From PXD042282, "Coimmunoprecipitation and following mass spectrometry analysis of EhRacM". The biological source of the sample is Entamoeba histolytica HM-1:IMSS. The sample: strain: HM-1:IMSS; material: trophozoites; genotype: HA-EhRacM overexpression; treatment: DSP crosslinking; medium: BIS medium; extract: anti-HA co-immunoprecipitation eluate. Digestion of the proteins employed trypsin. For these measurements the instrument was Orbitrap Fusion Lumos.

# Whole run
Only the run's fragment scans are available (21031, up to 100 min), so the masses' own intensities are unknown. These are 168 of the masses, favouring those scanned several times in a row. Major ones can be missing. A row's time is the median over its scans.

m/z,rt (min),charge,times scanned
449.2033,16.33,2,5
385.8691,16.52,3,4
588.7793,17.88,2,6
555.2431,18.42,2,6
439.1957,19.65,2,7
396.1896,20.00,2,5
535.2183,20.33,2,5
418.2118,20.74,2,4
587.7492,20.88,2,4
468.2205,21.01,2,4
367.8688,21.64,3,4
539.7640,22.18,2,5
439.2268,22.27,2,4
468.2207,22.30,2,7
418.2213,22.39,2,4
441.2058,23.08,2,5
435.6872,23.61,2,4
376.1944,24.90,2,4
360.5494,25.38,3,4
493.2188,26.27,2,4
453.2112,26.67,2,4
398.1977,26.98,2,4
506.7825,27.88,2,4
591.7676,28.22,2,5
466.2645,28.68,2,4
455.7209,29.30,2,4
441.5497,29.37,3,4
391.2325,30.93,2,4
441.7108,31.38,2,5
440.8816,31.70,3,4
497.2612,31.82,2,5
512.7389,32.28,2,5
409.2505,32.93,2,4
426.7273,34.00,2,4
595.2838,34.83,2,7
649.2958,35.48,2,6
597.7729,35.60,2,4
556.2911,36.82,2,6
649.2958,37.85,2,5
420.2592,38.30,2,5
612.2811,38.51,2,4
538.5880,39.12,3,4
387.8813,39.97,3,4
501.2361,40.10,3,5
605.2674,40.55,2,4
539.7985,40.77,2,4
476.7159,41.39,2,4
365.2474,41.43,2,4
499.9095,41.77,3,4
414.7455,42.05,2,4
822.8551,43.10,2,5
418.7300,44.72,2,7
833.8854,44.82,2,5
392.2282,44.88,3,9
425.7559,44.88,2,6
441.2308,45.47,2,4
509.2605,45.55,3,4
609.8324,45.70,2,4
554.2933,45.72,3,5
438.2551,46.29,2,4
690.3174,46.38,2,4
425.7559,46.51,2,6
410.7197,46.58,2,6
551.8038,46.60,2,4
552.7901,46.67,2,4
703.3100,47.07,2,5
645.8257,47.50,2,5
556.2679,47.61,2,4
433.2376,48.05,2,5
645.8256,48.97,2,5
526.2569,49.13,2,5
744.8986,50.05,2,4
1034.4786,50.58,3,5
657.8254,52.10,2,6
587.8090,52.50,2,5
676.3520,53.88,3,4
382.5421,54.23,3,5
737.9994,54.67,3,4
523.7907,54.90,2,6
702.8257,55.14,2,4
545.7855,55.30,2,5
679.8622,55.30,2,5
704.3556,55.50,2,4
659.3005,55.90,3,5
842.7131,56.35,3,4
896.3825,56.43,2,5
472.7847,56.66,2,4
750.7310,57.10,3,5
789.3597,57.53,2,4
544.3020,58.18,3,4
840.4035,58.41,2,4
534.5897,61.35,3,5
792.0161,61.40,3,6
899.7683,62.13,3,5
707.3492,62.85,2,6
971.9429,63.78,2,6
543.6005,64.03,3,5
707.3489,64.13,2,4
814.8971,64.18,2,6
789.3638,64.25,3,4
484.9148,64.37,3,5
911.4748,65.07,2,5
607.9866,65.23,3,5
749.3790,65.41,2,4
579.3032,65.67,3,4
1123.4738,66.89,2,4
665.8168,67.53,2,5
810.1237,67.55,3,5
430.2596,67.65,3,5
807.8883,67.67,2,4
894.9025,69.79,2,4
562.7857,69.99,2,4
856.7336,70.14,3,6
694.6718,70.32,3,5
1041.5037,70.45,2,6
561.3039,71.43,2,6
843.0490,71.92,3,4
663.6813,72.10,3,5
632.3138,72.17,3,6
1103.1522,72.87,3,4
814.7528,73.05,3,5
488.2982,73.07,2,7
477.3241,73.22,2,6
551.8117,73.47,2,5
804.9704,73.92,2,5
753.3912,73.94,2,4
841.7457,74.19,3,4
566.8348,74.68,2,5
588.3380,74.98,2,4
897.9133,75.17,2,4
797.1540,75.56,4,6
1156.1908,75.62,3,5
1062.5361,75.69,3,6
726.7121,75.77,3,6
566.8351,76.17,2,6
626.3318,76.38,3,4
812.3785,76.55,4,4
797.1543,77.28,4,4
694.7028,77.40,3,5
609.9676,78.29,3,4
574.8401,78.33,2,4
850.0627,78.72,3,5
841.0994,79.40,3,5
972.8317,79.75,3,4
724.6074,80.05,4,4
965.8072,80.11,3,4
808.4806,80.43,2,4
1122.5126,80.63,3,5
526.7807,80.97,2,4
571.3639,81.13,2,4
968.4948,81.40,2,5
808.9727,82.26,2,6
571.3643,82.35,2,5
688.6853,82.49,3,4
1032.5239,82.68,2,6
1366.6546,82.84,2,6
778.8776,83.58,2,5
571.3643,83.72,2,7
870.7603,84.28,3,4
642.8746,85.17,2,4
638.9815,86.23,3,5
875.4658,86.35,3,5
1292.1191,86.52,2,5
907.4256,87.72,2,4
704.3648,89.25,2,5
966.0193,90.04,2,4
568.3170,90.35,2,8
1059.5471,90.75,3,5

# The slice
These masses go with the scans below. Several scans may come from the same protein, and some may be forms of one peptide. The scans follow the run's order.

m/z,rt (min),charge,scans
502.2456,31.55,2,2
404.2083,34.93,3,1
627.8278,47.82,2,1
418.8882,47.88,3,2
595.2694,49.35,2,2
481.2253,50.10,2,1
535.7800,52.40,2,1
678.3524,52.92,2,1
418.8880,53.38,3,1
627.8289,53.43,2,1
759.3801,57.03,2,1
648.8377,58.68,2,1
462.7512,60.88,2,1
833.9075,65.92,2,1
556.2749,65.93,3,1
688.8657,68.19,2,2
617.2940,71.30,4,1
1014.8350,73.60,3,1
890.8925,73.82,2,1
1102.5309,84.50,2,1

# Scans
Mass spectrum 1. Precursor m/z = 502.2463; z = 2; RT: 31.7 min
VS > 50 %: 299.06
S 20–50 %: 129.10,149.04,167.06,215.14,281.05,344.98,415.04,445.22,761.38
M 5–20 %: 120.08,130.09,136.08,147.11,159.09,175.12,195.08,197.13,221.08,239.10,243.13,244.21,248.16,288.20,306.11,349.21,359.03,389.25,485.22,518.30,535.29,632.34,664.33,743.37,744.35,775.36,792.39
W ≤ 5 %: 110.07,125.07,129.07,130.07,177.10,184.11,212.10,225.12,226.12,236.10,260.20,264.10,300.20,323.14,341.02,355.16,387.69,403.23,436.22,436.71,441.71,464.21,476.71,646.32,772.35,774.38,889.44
Annotation: y1 +K 147.11 | y2 +T 248.16 | y3 +T 349.21 | y4 +W 535.29 | y5 +E 664.33 | y6 +Q 792.39 | y7 +P 889.44 | y7^2 445.22 | b2 +NP 212.10 | y1-H2O 129.10 | y1-NH3 130.09 | y5-H2O 646.32 | y6-H2O 774.38 | y6-NH3 775.36 | y6-H2O^2 387.69 | y7-H2O^2 436.22 | y7-NH3^2 436.71 | b2-NH3 195.08 | b3-NH3 323.14 | a2 184.11 | PQE internal 355.16 | W immonium 159.09
ID: NPQEWTTK (confident, 99%)
Likely interfering peptide: EIENETIR, charge 2, m/z 502.26; its peaks: y1 175.12 | b2 243.13 | y2 288.20 | y3 389.25 | y4 518.30 | y5 632.34 | y6 761.38

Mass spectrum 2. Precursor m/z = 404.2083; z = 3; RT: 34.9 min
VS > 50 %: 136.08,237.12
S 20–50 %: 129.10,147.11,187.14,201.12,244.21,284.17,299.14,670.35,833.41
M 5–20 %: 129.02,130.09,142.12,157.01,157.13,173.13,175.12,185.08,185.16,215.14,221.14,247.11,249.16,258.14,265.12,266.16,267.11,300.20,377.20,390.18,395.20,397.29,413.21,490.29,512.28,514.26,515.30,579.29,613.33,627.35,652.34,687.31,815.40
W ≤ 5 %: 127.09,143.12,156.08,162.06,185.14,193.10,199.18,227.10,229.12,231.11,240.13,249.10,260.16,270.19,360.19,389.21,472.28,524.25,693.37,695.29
Annotation: y1 +K 147.11 | y2 +H 284.17 | y3 +E 413.21 | y4 +V 512.28 | y5 +T 613.33 | y6 +G 670.35 | y7 +Y 833.41 | b2 +IT 215.14 | y1-H2O 129.10 | y1-NH3 130.09 | y2-H2O 266.16 | y3-H2O 395.20 | y6-H2O 652.34 | y7-H2O 815.40 | b3-H2O 360.19 | a2 187.14 | GTV-H2O internal 240.13 | GTV internal 258.14 | Y immonium 136.08
ID: ITYYGTVEHK (confident, 99%)

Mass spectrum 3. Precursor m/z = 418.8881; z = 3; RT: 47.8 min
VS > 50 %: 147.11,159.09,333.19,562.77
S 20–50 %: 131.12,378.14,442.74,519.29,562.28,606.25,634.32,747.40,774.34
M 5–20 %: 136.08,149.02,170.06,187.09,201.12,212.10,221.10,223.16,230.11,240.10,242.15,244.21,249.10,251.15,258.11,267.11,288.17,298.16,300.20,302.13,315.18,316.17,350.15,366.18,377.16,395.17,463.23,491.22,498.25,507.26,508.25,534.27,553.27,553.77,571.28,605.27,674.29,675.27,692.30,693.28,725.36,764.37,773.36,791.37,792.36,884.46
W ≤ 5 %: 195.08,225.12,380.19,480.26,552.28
Annotation: y1 +K 147.11 | y2 +W 333.19 | y4 +SV 519.29 | y5 +D 634.32 | y6 +I 747.40 | y7 +H 884.46 | y7^2 442.74 | y8^2 +E 507.26 | y9^2 +Q 571.28 | b2 +IQ 242.15 | b4 +EH 508.25 | y2-H2O 315.18 | y2-NH3 316.17 | y8-H2O^2 498.25 | y9-H2O^2 562.28 | y9-NH3^2 562.77 | b2-NH3 225.12 | b4-NH3 491.22 | a4 480.26 | HI-CO internal 223.16 | QE-CO internal 230.11 | QE-H2O internal 240.10 | EH-H2O internal 249.10 | HI internal 251.15 | QE internal 258.11 | EH internal 267.11 | DSV internal 302.13 | HID internal 366.18 | QEH-H2O internal 377.16 | EHI internal 380.19 | QEH internal 395.17 | W immonium 159.09
ID: IQEHIDSVWK (confident, 99%)

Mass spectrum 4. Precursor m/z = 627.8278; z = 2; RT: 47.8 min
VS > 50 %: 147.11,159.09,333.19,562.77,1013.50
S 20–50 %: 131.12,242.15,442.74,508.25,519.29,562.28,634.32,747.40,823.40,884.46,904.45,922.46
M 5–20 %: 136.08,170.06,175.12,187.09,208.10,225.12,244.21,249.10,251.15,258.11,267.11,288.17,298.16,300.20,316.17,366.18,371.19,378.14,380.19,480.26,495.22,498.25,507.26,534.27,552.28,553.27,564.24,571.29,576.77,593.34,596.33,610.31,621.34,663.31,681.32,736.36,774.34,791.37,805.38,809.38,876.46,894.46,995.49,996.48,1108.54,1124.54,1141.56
The same neutral mass as scan 3, in a different charge state and at about the same time. Recurring here: scan 3's y2, y4, y5, y6, y7, y7^2, y8^2 and y9^2.
Annotation: y1 +K 147.11 | y2 +W 333.19 | y4 +SV 519.29 | y5 +D 634.32 | y6 +I 747.40 | y7 +H 884.46 | y7^2 442.74 | y8 +E 1013.50 | y8^2 507.26 | y9 +Q 1141.56 | y9^2 571.29 | b2 +IQ 242.15 | b3 +E 371.19 | b4 +H 508.25 | b5 +I 621.34 | b6 +D 736.36 | b7 +S 823.40 | b8 +V 922.46 | b9 +W 1108.54 | y2-NH3 316.17 | y8-H2O 995.49 | y8-NH3 996.48 | y8-H2O^2 498.25 | y9-NH3 1124.54 | y9-H2O^2 562.28 | y9-NH3^2 562.77 | b2-NH3 225.12 | b7-H2O 805.38 | b8-H2O 904.45 | a4 480.26 | a5 593.34 | a8 894.46 | EH-H2O internal 249.10 | HI internal 251.15 | QE internal 258.11 | EH internal 267.11 | HID internal 366.18 | EHI internal 380.19 | EHID internal 495.22 | W immonium 159.09
ID: IQEHIDSVWK (confident, 99%)

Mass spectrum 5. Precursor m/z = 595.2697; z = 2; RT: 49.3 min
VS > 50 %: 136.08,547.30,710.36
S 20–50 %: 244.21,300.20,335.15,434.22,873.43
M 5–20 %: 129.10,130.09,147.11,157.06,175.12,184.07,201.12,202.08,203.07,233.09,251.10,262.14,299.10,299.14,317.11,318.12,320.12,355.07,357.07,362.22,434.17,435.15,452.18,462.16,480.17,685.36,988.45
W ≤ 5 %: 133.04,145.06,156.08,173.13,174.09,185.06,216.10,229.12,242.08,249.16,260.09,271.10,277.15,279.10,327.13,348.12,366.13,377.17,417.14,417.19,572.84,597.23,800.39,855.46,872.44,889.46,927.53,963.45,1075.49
Annotation: y1 +R 175.12 | y2 +C[+57.0215] 335.15 | y3 +V 434.22 | y4 +L 547.30 | y5 +Y 710.36 | y6 +Y 873.43 | y7 +D 988.45 | y8 +S 1075.49 | b3 +GGS 202.08 | b4 +D 317.11 | b5 +Y 480.17 | y2-NH3 318.12 | y3-NH3 417.19 | b3-H2O 184.07 | b4-H2O 299.10 | b5-H2O 462.16 | a3 174.09 | a5 452.18 | GS internal 145.06 | SD-H2O internal 185.06 | SD internal 203.07 | GSD-H2O internal 242.08 | YL-CO internal 249.16 | DY-CO internal 251.10 | GSD internal 260.09 | YL internal 277.15 | DY internal 279.10 | YY-CO internal 299.14 | YY internal 327.13 | SDY-H2O internal 348.12 | SDY internal 366.13 | C(cam) immonium 133.04 | Y immonium 136.08
ID: GGSDYYLVC[+57.0215]R (confident, 99%)

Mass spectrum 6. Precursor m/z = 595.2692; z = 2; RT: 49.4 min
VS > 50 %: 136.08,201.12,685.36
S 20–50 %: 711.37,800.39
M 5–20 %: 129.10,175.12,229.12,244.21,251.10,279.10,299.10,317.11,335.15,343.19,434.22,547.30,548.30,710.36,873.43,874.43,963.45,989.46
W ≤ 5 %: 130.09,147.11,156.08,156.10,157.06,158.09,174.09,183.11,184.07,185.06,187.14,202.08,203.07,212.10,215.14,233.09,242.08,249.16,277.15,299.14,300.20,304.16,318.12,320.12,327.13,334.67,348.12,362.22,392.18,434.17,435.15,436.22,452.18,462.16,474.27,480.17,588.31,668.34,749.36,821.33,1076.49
The same precursor as scan 5 and at about the same time. Shared peaks include that scan's b4, b5, y1, y2, y3, y4, y5 and y6.
Annotation: y1 +R 175.12 | y2 +C[+57.0215] 335.15 | y3 +V 434.22 | y4 +L 547.30 | y5 +Y 710.36 | y6 +Y 873.43 | b3 +GGS 202.08 | b4 +D 317.11 | b5 +Y 480.17 | y1-NH3 158.09 | y2-NH3 318.12 | b3-H2O 184.07 | b4-H2O 299.10 | b5-H2O 462.16 | a3 174.09 | a5 452.18 | Y immonium 136.08
ID: GGSDYYLVC[+57.0215]R (confident, 99%)

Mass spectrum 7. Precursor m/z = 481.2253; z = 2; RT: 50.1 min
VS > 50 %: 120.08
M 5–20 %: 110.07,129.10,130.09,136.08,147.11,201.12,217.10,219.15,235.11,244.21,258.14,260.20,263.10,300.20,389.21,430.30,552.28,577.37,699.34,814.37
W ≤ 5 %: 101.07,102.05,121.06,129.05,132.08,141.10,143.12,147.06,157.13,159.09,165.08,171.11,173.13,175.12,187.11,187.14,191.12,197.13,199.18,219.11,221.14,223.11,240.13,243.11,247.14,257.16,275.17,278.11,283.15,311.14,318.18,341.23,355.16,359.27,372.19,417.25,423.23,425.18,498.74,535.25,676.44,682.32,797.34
Annotation: y1 +K 147.11 | y2 +Q 275.17 | y3 +N 389.21 | y4 +Y 552.28 | y5 +F 699.34 | y6 +D 814.37 | b2 +FD 263.10 | y1-H2O 129.10 | y1-NH3 130.09 | y2-H2O 257.16 | y2-NH3 258.14 | y3-NH3 372.19 | y4-NH3 535.25 | y5-NH3 682.32 | y6-NH3 797.34 | a2 235.11 | NQ internal 243.11 | YN internal 278.11 | FY-CO internal 283.15 | FY internal 311.14 | FYN internal 425.18 | Q immonium 101.07 | F immonium 120.08 | Y immonium 136.08
ID: FDFYNQK (confident, 99%)

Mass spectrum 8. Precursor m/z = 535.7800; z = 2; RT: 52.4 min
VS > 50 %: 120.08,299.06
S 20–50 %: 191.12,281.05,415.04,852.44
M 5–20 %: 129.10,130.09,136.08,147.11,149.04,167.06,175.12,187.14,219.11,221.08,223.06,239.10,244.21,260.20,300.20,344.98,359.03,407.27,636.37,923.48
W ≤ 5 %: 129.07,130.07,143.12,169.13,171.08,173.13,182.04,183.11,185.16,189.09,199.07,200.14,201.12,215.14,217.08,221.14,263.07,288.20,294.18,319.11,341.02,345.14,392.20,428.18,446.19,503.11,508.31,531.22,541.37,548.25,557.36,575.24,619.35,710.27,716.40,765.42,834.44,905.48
Annotation: y1 +K 147.11 | y2 +L 260.20 | y3 +F 407.27 | y4 +T 508.31 | y5 +Q 636.37 | y6 +E 765.42 | y7 +S 852.44 | y8 +A 923.48 | b2 +FA 219.11 | y1-H2O 129.10 | y1-NH3 130.09 | y7-H2O 834.44 | y8-H2O 905.48 | a2 191.12 | SE-CO internal 189.09 | SE-H2O internal 199.07 | SE internal 217.08 | SEQ internal 345.14 | SEQT internal 446.19 | F immonium 120.08
ID: FASEQTFLK (confident, 99%)

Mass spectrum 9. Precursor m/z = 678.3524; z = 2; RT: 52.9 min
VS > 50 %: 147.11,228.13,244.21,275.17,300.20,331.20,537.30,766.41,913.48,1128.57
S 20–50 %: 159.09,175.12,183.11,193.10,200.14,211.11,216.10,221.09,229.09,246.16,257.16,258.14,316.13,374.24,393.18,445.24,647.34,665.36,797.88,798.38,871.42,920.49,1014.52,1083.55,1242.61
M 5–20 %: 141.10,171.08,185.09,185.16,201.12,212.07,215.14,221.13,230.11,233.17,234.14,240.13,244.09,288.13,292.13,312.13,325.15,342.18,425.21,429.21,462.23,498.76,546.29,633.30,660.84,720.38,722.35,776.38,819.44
Annotation: y1 +K 147.11 | y2 +Q 275.17 | y3 +V 374.24 | y4 +Y 537.30 | y5 +Q 665.36 | y6 +T 766.41 | y7 +F 913.48 | y8 +T 1014.52 | y9 +N 1128.57 | y10 +N 1242.61 | b2 +IN 228.13 | b3 +N 342.18 | y2-H2O 257.16 | y2-NH3 258.14 | y8-H2O^2 498.76 | b2-NH3 211.11 | b3-NH3 325.15 | b4-H2O 425.21 | a2 200.14 | NT internal 216.10 | NN internal 229.09 | TQ internal 230.11 | QY internal 292.13 | TQY internal 393.18
ID: INNTFTQYVQK (confident, 99%)

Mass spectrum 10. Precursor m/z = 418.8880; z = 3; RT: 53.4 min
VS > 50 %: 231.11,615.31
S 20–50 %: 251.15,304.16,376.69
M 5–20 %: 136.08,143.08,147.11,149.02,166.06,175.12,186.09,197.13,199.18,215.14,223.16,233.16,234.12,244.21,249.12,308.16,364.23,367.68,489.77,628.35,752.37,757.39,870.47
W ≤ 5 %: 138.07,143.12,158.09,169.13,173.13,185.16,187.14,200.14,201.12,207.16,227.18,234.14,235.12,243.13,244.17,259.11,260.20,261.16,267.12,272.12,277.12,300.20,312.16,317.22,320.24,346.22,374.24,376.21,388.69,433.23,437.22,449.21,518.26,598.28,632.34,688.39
Annotation: y1 +R 175.12 | y2 +E 304.16 | y4 +VD 518.26 | y5 +P 615.31 | y5^2 308.16 | y6 +H 752.37 | y6^2 376.69 | y7^2 +I 433.23 | y8^2 +L 489.77 | b2 +EF 277.12 | y1-NH3 158.09 | y5-NH3 598.28 | y6-H2O^2 367.68 | b2-H2O 259.11 | a2 249.12 | PV-CO internal 169.13 | PV internal 197.13 | LI-CO internal 199.18 | IH-CO internal 223.16 | LI internal 227.18 | FL-CO internal 233.16 | HP internal 235.12 | IH internal 251.15 | FL internal 261.16 | PVD internal 312.16 | LIH internal 364.23 | HPVD internal 449.21
ID: EFLIHPVDER (confident, 99%)

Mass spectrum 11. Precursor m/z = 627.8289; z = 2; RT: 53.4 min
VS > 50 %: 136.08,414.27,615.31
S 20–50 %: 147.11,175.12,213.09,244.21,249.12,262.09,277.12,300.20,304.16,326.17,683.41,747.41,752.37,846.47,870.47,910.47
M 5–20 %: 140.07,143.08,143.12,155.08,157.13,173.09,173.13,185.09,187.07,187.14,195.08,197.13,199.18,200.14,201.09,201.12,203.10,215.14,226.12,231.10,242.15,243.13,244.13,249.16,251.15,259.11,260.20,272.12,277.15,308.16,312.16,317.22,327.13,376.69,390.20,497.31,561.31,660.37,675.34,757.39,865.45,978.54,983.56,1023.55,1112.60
The same neutral mass as scan 10, at another charge and at about the same time. Recurring here: that scan's b2, y1, y2, y5, y5^2, y6 and y6^2.
Annotation: y1 +R 175.12 | y2 +E 304.16 | y5 +PVD 615.31 | y5^2 308.16 | y6 +H 752.37 | y6^2 376.69 | y7 +I 865.45 | y8 +L 978.54 | b2 +EF 277.12 | b3 +L 390.20 | b2-H2O 259.11 | a2 249.12 | PVD internal 312.16
ID: EFLIHPVDER (confident, 99%)

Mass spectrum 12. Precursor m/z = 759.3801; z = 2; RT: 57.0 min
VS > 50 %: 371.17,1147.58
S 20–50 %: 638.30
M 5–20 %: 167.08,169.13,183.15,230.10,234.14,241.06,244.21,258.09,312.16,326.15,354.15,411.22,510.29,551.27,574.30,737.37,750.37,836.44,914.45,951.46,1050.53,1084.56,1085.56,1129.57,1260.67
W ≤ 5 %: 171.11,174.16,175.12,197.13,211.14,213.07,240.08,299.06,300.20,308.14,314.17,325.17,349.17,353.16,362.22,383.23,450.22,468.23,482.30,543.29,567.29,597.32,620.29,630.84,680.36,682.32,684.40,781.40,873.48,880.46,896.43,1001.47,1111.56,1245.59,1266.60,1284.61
Annotation: y2 +SK 234.14 | y3 +D 349.17 | y4 +T 450.22 | y5 +T 551.27 | y6 +S 638.30 | y7 +V 737.37 | y8 +V 836.44 | y9 +D 951.46 | y10 +V 1050.53 | y11 +P 1147.58 | y11^2 574.30 | y12 +L 1260.67 | y12^2 630.84 | b2 +C[+57.0215]P 258.09 | b3 +L 371.17 | b4 +P 468.23 | b5 +V 567.29 | b6 +D 682.32 | b8 +VV 880.46 | b12 1284.61 | y6-H2O 620.29 | y11-H2O 1129.57 | b2-H2O 240.08 | b3-H2O 353.16 | b12-H2O 1266.60 | a2 230.10 | prec-H2O^2 750.37 | PV-CO internal 169.13 | PL-CO internal 183.15 | PV internal 197.13 | PL internal 211.14 | PVD internal 312.16 | VDV internal 314.17 | PVDV internal 411.22 | PVDVV internal 510.29 | PVDVVS internal 597.32
ID: C[+57.0215]PLPVDVVSTTDSK (confident, 99%)

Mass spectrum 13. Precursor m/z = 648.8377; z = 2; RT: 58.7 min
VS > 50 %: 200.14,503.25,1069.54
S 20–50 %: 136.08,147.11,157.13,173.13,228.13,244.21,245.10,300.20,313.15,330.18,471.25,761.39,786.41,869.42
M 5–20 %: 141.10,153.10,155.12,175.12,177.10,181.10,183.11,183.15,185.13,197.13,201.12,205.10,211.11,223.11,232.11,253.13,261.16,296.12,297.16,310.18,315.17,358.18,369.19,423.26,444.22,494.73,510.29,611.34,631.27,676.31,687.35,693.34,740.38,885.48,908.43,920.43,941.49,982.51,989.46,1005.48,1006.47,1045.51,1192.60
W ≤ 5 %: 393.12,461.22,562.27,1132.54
Annotation: y1 +K 147.11 | y2 +Y 310.18 | y3 +L 423.26 | y4 +S 510.29 | y5 +T 611.34 | y6 +E 740.38 | y7 +E 869.42 | y8 +L 982.51 | y9 +S 1069.54 | b2 +NL 228.13 | b3 +S 315.17 | b2-NH3 211.11 | b3-H2O 297.16 | a2 200.14 | Y immonium 136.08
ID: NLSLEETSLYK (confident, 99%)
Likely interfering peptide: YSC[+57.0215]VVTTFYR, charge 2, m/z 648.31; its peaks: y1 175.12 | y5 687.35 | y6 786.41 | y7 885.48 | y8 1045.51

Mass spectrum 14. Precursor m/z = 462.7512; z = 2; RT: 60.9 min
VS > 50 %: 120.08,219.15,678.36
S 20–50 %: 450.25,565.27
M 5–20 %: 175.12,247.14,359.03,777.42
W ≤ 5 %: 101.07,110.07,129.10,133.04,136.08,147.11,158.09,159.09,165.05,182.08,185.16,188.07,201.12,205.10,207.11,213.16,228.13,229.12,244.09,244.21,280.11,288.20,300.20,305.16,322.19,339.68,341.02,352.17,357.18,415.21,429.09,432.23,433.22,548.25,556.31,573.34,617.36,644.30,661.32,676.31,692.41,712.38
Annotation: y1 +R 175.12 | y2 +F 322.19 | y3 +Q 450.25 | y4 +D 565.27 | y5 +I 678.36 | y5^2 339.68 | y6 +V 777.42 | b2 +FV 247.14 | y1-NH3 158.09 | y2-NH3 305.16 | y3-H2O 432.23 | y3-NH3 433.22 | y4-NH3 548.25 | y5-NH3 661.32 | a2 219.15 | VI-CO internal 185.16 | ID-CO internal 201.12 | VI internal 213.16 | ID internal 229.12 | DQ internal 244.09 | IDQ internal 357.18 | Q immonium 101.07 | F immonium 120.08
ID: FVIDQFR (confident, 99%)

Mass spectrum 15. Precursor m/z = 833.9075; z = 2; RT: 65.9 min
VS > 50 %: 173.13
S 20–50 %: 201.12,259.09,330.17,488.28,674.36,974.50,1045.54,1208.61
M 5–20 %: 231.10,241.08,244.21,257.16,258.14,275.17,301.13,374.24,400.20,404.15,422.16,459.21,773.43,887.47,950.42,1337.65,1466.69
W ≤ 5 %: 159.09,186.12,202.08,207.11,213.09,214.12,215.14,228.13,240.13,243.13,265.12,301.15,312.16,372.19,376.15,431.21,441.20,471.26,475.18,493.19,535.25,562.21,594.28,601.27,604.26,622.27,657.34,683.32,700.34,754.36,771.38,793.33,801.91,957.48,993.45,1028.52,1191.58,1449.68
Annotation: y2 +QK 275.17 | y3 +V 374.24 | y4 +N 488.28 | y5 +W 674.36 | y6 +V 773.43 | y7 +N 887.47 | y8 +S 974.50 | y9 +A 1045.54 | y10 +Y 1208.61 | y11 +E 1337.65 | y12 +E 1466.69 | b2 +SI 201.12 | b3 +E 330.17 | b4 +E 459.21 | b5 +Y 622.27 | b9 993.45 | y2-H2O 257.16 | y2-NH3 258.14 | y4-NH3 471.26 | y5-NH3 657.34 | y8-NH3 957.48 | y9-NH3 1028.52 | y10-NH3 1191.58 | b3-H2O 312.16 | b4-H2O 441.20 | b5-H2O 604.26 | a2 173.13 | a4 431.21 | a5 594.28 | NV-CO internal 186.12 | SN internal 202.08 | NV internal 214.12 | IE-CO internal 215.14 | VQ internal 228.13 | EE-CO internal 231.10 | EE-H2O internal 241.08 | IE internal 243.13 | EE internal 259.09 | WN internal 301.13 | SNV internal 301.15 | ASNV internal 372.19 | NVW internal 400.20 | EEY-H2O internal 404.15 | EEY internal 422.16 | EEYA internal 493.19 | W immonium 159.09
ID: SIEEYASNVWNVQK (confident, 99%)

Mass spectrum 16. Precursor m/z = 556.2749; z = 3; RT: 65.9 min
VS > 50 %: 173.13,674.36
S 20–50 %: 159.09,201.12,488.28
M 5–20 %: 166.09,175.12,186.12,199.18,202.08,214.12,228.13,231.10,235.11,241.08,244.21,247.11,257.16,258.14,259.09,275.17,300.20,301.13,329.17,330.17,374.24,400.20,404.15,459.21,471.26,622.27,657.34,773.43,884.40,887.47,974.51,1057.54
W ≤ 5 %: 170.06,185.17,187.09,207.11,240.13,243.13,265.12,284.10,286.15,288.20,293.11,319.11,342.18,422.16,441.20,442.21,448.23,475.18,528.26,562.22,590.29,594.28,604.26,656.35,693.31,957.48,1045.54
Same neutral mass as scan 15, at another charge and at about the same time. Shared peaks include scan 15's y2, y3, y4, y5, y6, y7, y8 and y9.
Annotation: y2 +QK 275.17 | y3 +V 374.24 | y4 +N 488.28 | y5 +W 674.36 | y6 +V 773.43 | y7 +N 887.47 | y8 +S 974.51 | y9 +A 1045.54 | b2 +SI 201.12 | b3 +E 330.17 | b4 +E 459.21 | b5 +Y 622.27 | b6 +A 693.31 | y2-H2O 257.16 | y2-NH3 258.14 | y4-NH3 471.26 | y5-NH3 657.34 | y5-NH3^2 329.17 | y8-NH3 957.48 | b4-H2O 441.20 | b5-H2O 604.26 | a2 173.13 | a5 594.28 | NV-CO internal 186.12 | SN internal 202.08 | YA-CO internal 207.11 | NV internal 214.12 | VQ internal 228.13 | EE-CO internal 231.10 | YA internal 235.11 | EE-H2O internal 241.08 | IE internal 243.13 | EE internal 259.09 | EY-CO internal 265.12 | VW internal 286.15 | EY internal 293.11 | WN internal 301.13 | NVQ internal 342.18 | NVW internal 400.20 | EEY-H2O internal 404.15 | EEY internal 422.16 | WNVQ internal 528.26 | W immonium 159.09
ID: SIEEYASNVWNVQK (confident, 99%)

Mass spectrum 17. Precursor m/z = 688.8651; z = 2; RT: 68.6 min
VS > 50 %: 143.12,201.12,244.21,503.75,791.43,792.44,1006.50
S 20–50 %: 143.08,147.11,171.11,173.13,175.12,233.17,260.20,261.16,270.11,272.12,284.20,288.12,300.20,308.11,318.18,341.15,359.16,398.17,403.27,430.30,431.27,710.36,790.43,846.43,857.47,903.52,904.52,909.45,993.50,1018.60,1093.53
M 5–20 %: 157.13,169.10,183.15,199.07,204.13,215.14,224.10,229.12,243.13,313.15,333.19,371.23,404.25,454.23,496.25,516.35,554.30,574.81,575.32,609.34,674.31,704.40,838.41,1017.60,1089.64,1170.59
Annotation: y1 +K 147.11 | y2 +W 333.19 | y3 +Y 496.25 | y4 +L 609.34 | y6 +ND 838.41 | y7 +A 909.45 | y8 +P 1006.50 | y8^2 503.75 | y9 +S 1093.53 | b2 +GI 171.11 | b3 +I 284.20 | b4 +S 371.23 | a2 143.12 | PAND internal 398.17 | PANDLY internal 674.31
ID: GIISPANDLYWK (confident, 99%)
Likely interfering peptide: ESAALISGIESIGK, charge 2, m/z 687.88; its peaks: y2 204.13 | b3 288.12 | b4 359.16 | y4 404.25 | y8 790.43 | y9 903.52

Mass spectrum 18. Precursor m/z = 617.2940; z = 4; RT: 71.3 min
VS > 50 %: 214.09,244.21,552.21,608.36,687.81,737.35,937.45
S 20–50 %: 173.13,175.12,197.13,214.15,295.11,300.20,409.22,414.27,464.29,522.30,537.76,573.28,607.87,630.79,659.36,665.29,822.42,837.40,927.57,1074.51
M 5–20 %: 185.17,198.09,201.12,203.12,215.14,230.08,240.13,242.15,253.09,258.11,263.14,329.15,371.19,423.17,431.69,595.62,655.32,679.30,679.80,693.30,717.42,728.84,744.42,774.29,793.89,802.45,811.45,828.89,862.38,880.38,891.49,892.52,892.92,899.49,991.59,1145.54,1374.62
Annotation: y1 +R 175.12 | y3 +SF 409.22 | y4 +L 522.30 | y5 +H 659.36 | y6 +Y 822.42 | y7 +D 937.45 | y8 +H 1074.51 | y8^2 537.76 | y9 +A 1145.54 | y9^2 573.28 | y10^2 +D 630.79 | y11 +N 1374.62 | y11^2 687.81 | y12^2 +V 737.35 | y13^2 +I 793.89 | y14^2 +S 837.40 | b2 +FM[+15.9949] 295.11 | b3 +Q 423.17 | b4 +E 552.21 | b5 +I 665.29 | b7 +QS 880.38 | y11-NH3^2 679.30 | y12-NH3^2 728.84 | y14-NH3^2 828.89 | y15-NH3^2 892.92 | b7-H2O 862.38 | SI-CO internal 173.13 | SI internal 201.12 | IQ-CO internal 214.15 | ND internal 230.08 | IQ internal 242.15 | HD internal 253.09 | QE internal 258.11 | VND internal 329.15 | QEI internal 371.19 | y11-NH3^2 M+1 679.80
ID: FM[+15.9949]QEIQSIVNDAHDYHLSFR (confident, 99%)

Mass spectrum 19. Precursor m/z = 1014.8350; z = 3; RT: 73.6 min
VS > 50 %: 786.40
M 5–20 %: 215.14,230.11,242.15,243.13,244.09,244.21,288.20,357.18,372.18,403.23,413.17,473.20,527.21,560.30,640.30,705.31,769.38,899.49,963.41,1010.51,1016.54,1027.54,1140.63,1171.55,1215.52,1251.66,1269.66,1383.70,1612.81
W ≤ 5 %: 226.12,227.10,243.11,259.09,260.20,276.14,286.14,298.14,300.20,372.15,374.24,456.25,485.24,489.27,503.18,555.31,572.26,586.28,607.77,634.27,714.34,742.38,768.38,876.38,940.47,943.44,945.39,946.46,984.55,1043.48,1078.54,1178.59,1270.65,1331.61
Annotation: y2 +LK 260.20 | y3 +N 374.24 | y4 +D 489.27 | y5 +A 560.30 | y7 +PE 786.40 | y8 +I 899.49 | y9 +Q 1027.54 | y10 +L 1140.63 | y11 +E 1269.66 | y12 +N 1383.70 | y14 +TQ 1612.81 | b2 +IE 243.13 | b3 +E 372.18 | b5 +FD 634.27 | b6 +A 705.31 | b8 +GN 876.38 | b9 +S 963.41 | b13 1331.61 | y7-H2O 768.38 | y7-NH3 769.38 | y9-NH3 1010.51 | y11-H2O 1251.66 | b9-H2O 945.39 | b12-NH3 1215.52 | a2 215.14 | PE internal 227.10 | TQ internal 230.11 | LQ internal 242.15 | QN internal 243.11 | NE internal 244.09 | EE internal 259.09 | SPT internal 286.14 | PEA internal 298.14 | NEL internal 357.18 | QNE internal 372.15 | PEAD internal 413.17 | TQNE internal 473.20 | QNEL internal 485.24 | PEADN internal 527.21 | PEADNL internal 640.30
ID: IEEFDAGNSPTAVVTQNELQIPEADNLK (confident, 99%)

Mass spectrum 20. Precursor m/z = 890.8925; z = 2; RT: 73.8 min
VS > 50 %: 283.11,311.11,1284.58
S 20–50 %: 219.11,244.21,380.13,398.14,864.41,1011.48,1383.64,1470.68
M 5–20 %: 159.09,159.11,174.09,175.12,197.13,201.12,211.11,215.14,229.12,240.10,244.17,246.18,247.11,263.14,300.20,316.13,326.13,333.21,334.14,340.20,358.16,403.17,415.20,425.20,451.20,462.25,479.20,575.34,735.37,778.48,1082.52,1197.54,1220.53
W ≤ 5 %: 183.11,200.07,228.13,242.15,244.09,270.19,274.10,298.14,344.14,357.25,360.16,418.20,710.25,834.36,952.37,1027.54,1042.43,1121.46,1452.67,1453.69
Annotation: y2 +VK 246.18 | y3 +S 333.21 | y4 +E 462.25 | y5 +I 575.34 | y6 +C[+57.0215] 735.37 | y7 +E 864.41 | y8 +F 1011.48 | y9 +A 1082.52 | y10 +D 1197.54 | y11 +S 1284.58 | y12 +V 1383.64 | y13 +S 1470.68 | b2 +M[+15.9949]Y 311.11 | b3 +S 398.14 | y13-H2O 1452.67 | b2-CH4SO 247.11 | b3-CH4SO 334.14 | b3-H2O 380.13 | b4-H2O 479.20 | a2 283.11 | AF internal 219.11 | SDA internal 274.10 | EC[+57.0215]I internal 403.17
ID: M[+15.9949]YSVSDAFEC[+57.0215]IESVK (confident, 99%)

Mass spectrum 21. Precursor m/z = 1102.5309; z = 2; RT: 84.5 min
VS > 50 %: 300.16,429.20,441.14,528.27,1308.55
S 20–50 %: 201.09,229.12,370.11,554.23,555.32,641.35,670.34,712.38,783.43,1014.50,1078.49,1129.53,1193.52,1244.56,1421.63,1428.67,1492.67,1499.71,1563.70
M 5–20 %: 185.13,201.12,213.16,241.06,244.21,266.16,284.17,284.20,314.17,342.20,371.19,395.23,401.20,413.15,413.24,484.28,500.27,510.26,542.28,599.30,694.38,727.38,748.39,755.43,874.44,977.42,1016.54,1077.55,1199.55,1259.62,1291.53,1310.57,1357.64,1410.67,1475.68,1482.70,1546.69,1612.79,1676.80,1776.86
Annotation: y2 +HK 284.17 | y4 +SI 484.28 | y5 +A 555.32 | y6 +D 670.34 | y7 +G 727.38 | y8 +F 874.44 | y10 +GM[+15.9949] 1078.49 | y11 +N[+0.9840] 1193.52 | y12 +D 1308.55 | y13 +I 1421.63 | y14 +A 1492.67 | y15 +A 1563.70 | y16 +L 1676.80 | b2 +DL 229.12 | b3 +A 300.16 | b4 +E 429.20 | b5 +V 528.27 | b6 +L 641.35 | b7 +A 712.38 | b8 +A 783.43 | y2-H2O 266.16 | y10-CH4SO 1014.50 | y11-CH4SO 1129.53 | y12-CH4SO 1244.56 | y12-NH3 1291.53 | y13-CH4SO 1357.64 | y14-CH4SO 1428.67 | y15-CH4SO 1499.71 | y15-NH3 1546.69 | y16-CH4SO 1612.79 | b5-H2O 510.26 | b7-H2O 694.38 | a2 201.12 | a4 401.20 | a5 500.27 | a8 755.43 | LA internal 185.13 | AE internal 201.09 | VL internal 213.16 | VLA internal 284.20 | LAE internal 314.17 | EVL internal 342.20 | AAID internal 371.19 | LAEV internal 413.24
ID: DLAEVLAAIDN[+0.9840]GM[+15.9949]FGDASIHK (confident, 99%)

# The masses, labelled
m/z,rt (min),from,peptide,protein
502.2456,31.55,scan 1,NPQEWTTK,"Alpha-1,4 glucan phosphorylase (C4M3I0)"
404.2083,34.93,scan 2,ITYYGTVEHK,Uncharacterized protein (C4M8X0)
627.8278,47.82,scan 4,IQEHIDSVWK,"Alpha-1,4 glucan phosphorylase (C4M3I0)"
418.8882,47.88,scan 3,IQEHIDSVWK,"Alpha-1,4 glucan phosphorylase (C4M3I0)"
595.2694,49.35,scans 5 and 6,GGSDYYLVC[+57.0215]R,"Alpha-1,4 glucan phosphorylase (C4M3I0)"
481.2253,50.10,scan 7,FDFYNQK,Uncharacterized protein (C4M8X0)
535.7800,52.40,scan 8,FASEQTFLK,Uncharacterized protein (C4M8X0)
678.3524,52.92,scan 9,INNTFTQYVQK,Uncharacterized protein (C4M8X0)
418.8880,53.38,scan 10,EFLIHPVDER,Uncharacterized protein (C4M8X0)
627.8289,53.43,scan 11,EFLIHPVDER,Uncharacterized protein (C4M8X0)
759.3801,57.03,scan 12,C[+57.0215]PLPVDVVSTTDSK,"Alpha-1,4 glucan phosphorylase (C4M3I0)"
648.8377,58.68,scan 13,NLSLEETSLYK,Uncharacterized protein (C4M8X0)
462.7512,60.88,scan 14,FVIDQFR,"Alpha-1,4 glucan phosphorylase (C4M3I0)"
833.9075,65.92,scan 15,SIEEYASNVWNVQK,"Alpha-1,4 glucan phosphorylase (C4M3I0)"
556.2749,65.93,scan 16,SIEEYASNVWNVQK,"Alpha-1,4 glucan phosphorylase (C4M3I0)"
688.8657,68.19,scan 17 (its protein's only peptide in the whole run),GIISPANDLYWK,Nicotinamide-nucleotide adenylyltransferase (B1N570) (rests on one peptide)
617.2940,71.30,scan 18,FM[+15.9949]QEIQSIVNDAHDYHLSFR,Uncharacterized protein (C4M8X0)
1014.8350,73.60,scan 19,IEEFDAGNSPTAVVTQNELQIPEADNLK,Uncharacterized protein (C4M8X0)
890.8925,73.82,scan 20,M[+15.9949]YSVSDAFEC[+57.0215]IESVK,Uncharacterized protein (C4M8X0)
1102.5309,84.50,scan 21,DLAEVLAAIDN[+0.9840]GM[+15.9949]FGDASIHK,"Alpha-1,4 glucan phosphorylase (C4M3I0)"

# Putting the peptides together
- Scans 1, 3, 4, 5, 6, 12, 14, 15, 16 and 21: 7 peptides of Alpha-1,4 glucan phosphorylase (EHI_138380, C4M3I0). These scans cover residues 762-799, 807-824 and 840-867 of its 867 residues.
- Scans 2, 7, 8, 9, 10, 11, 13, 18, 19 and 20: 9 peptides of Uncharacterized protein (EHI_120590, C4M8X0). These scans cover residues 23-48, 87-117, 188-196, 424-433, 498-525, 552-561 and 640-646 of its 765 residues.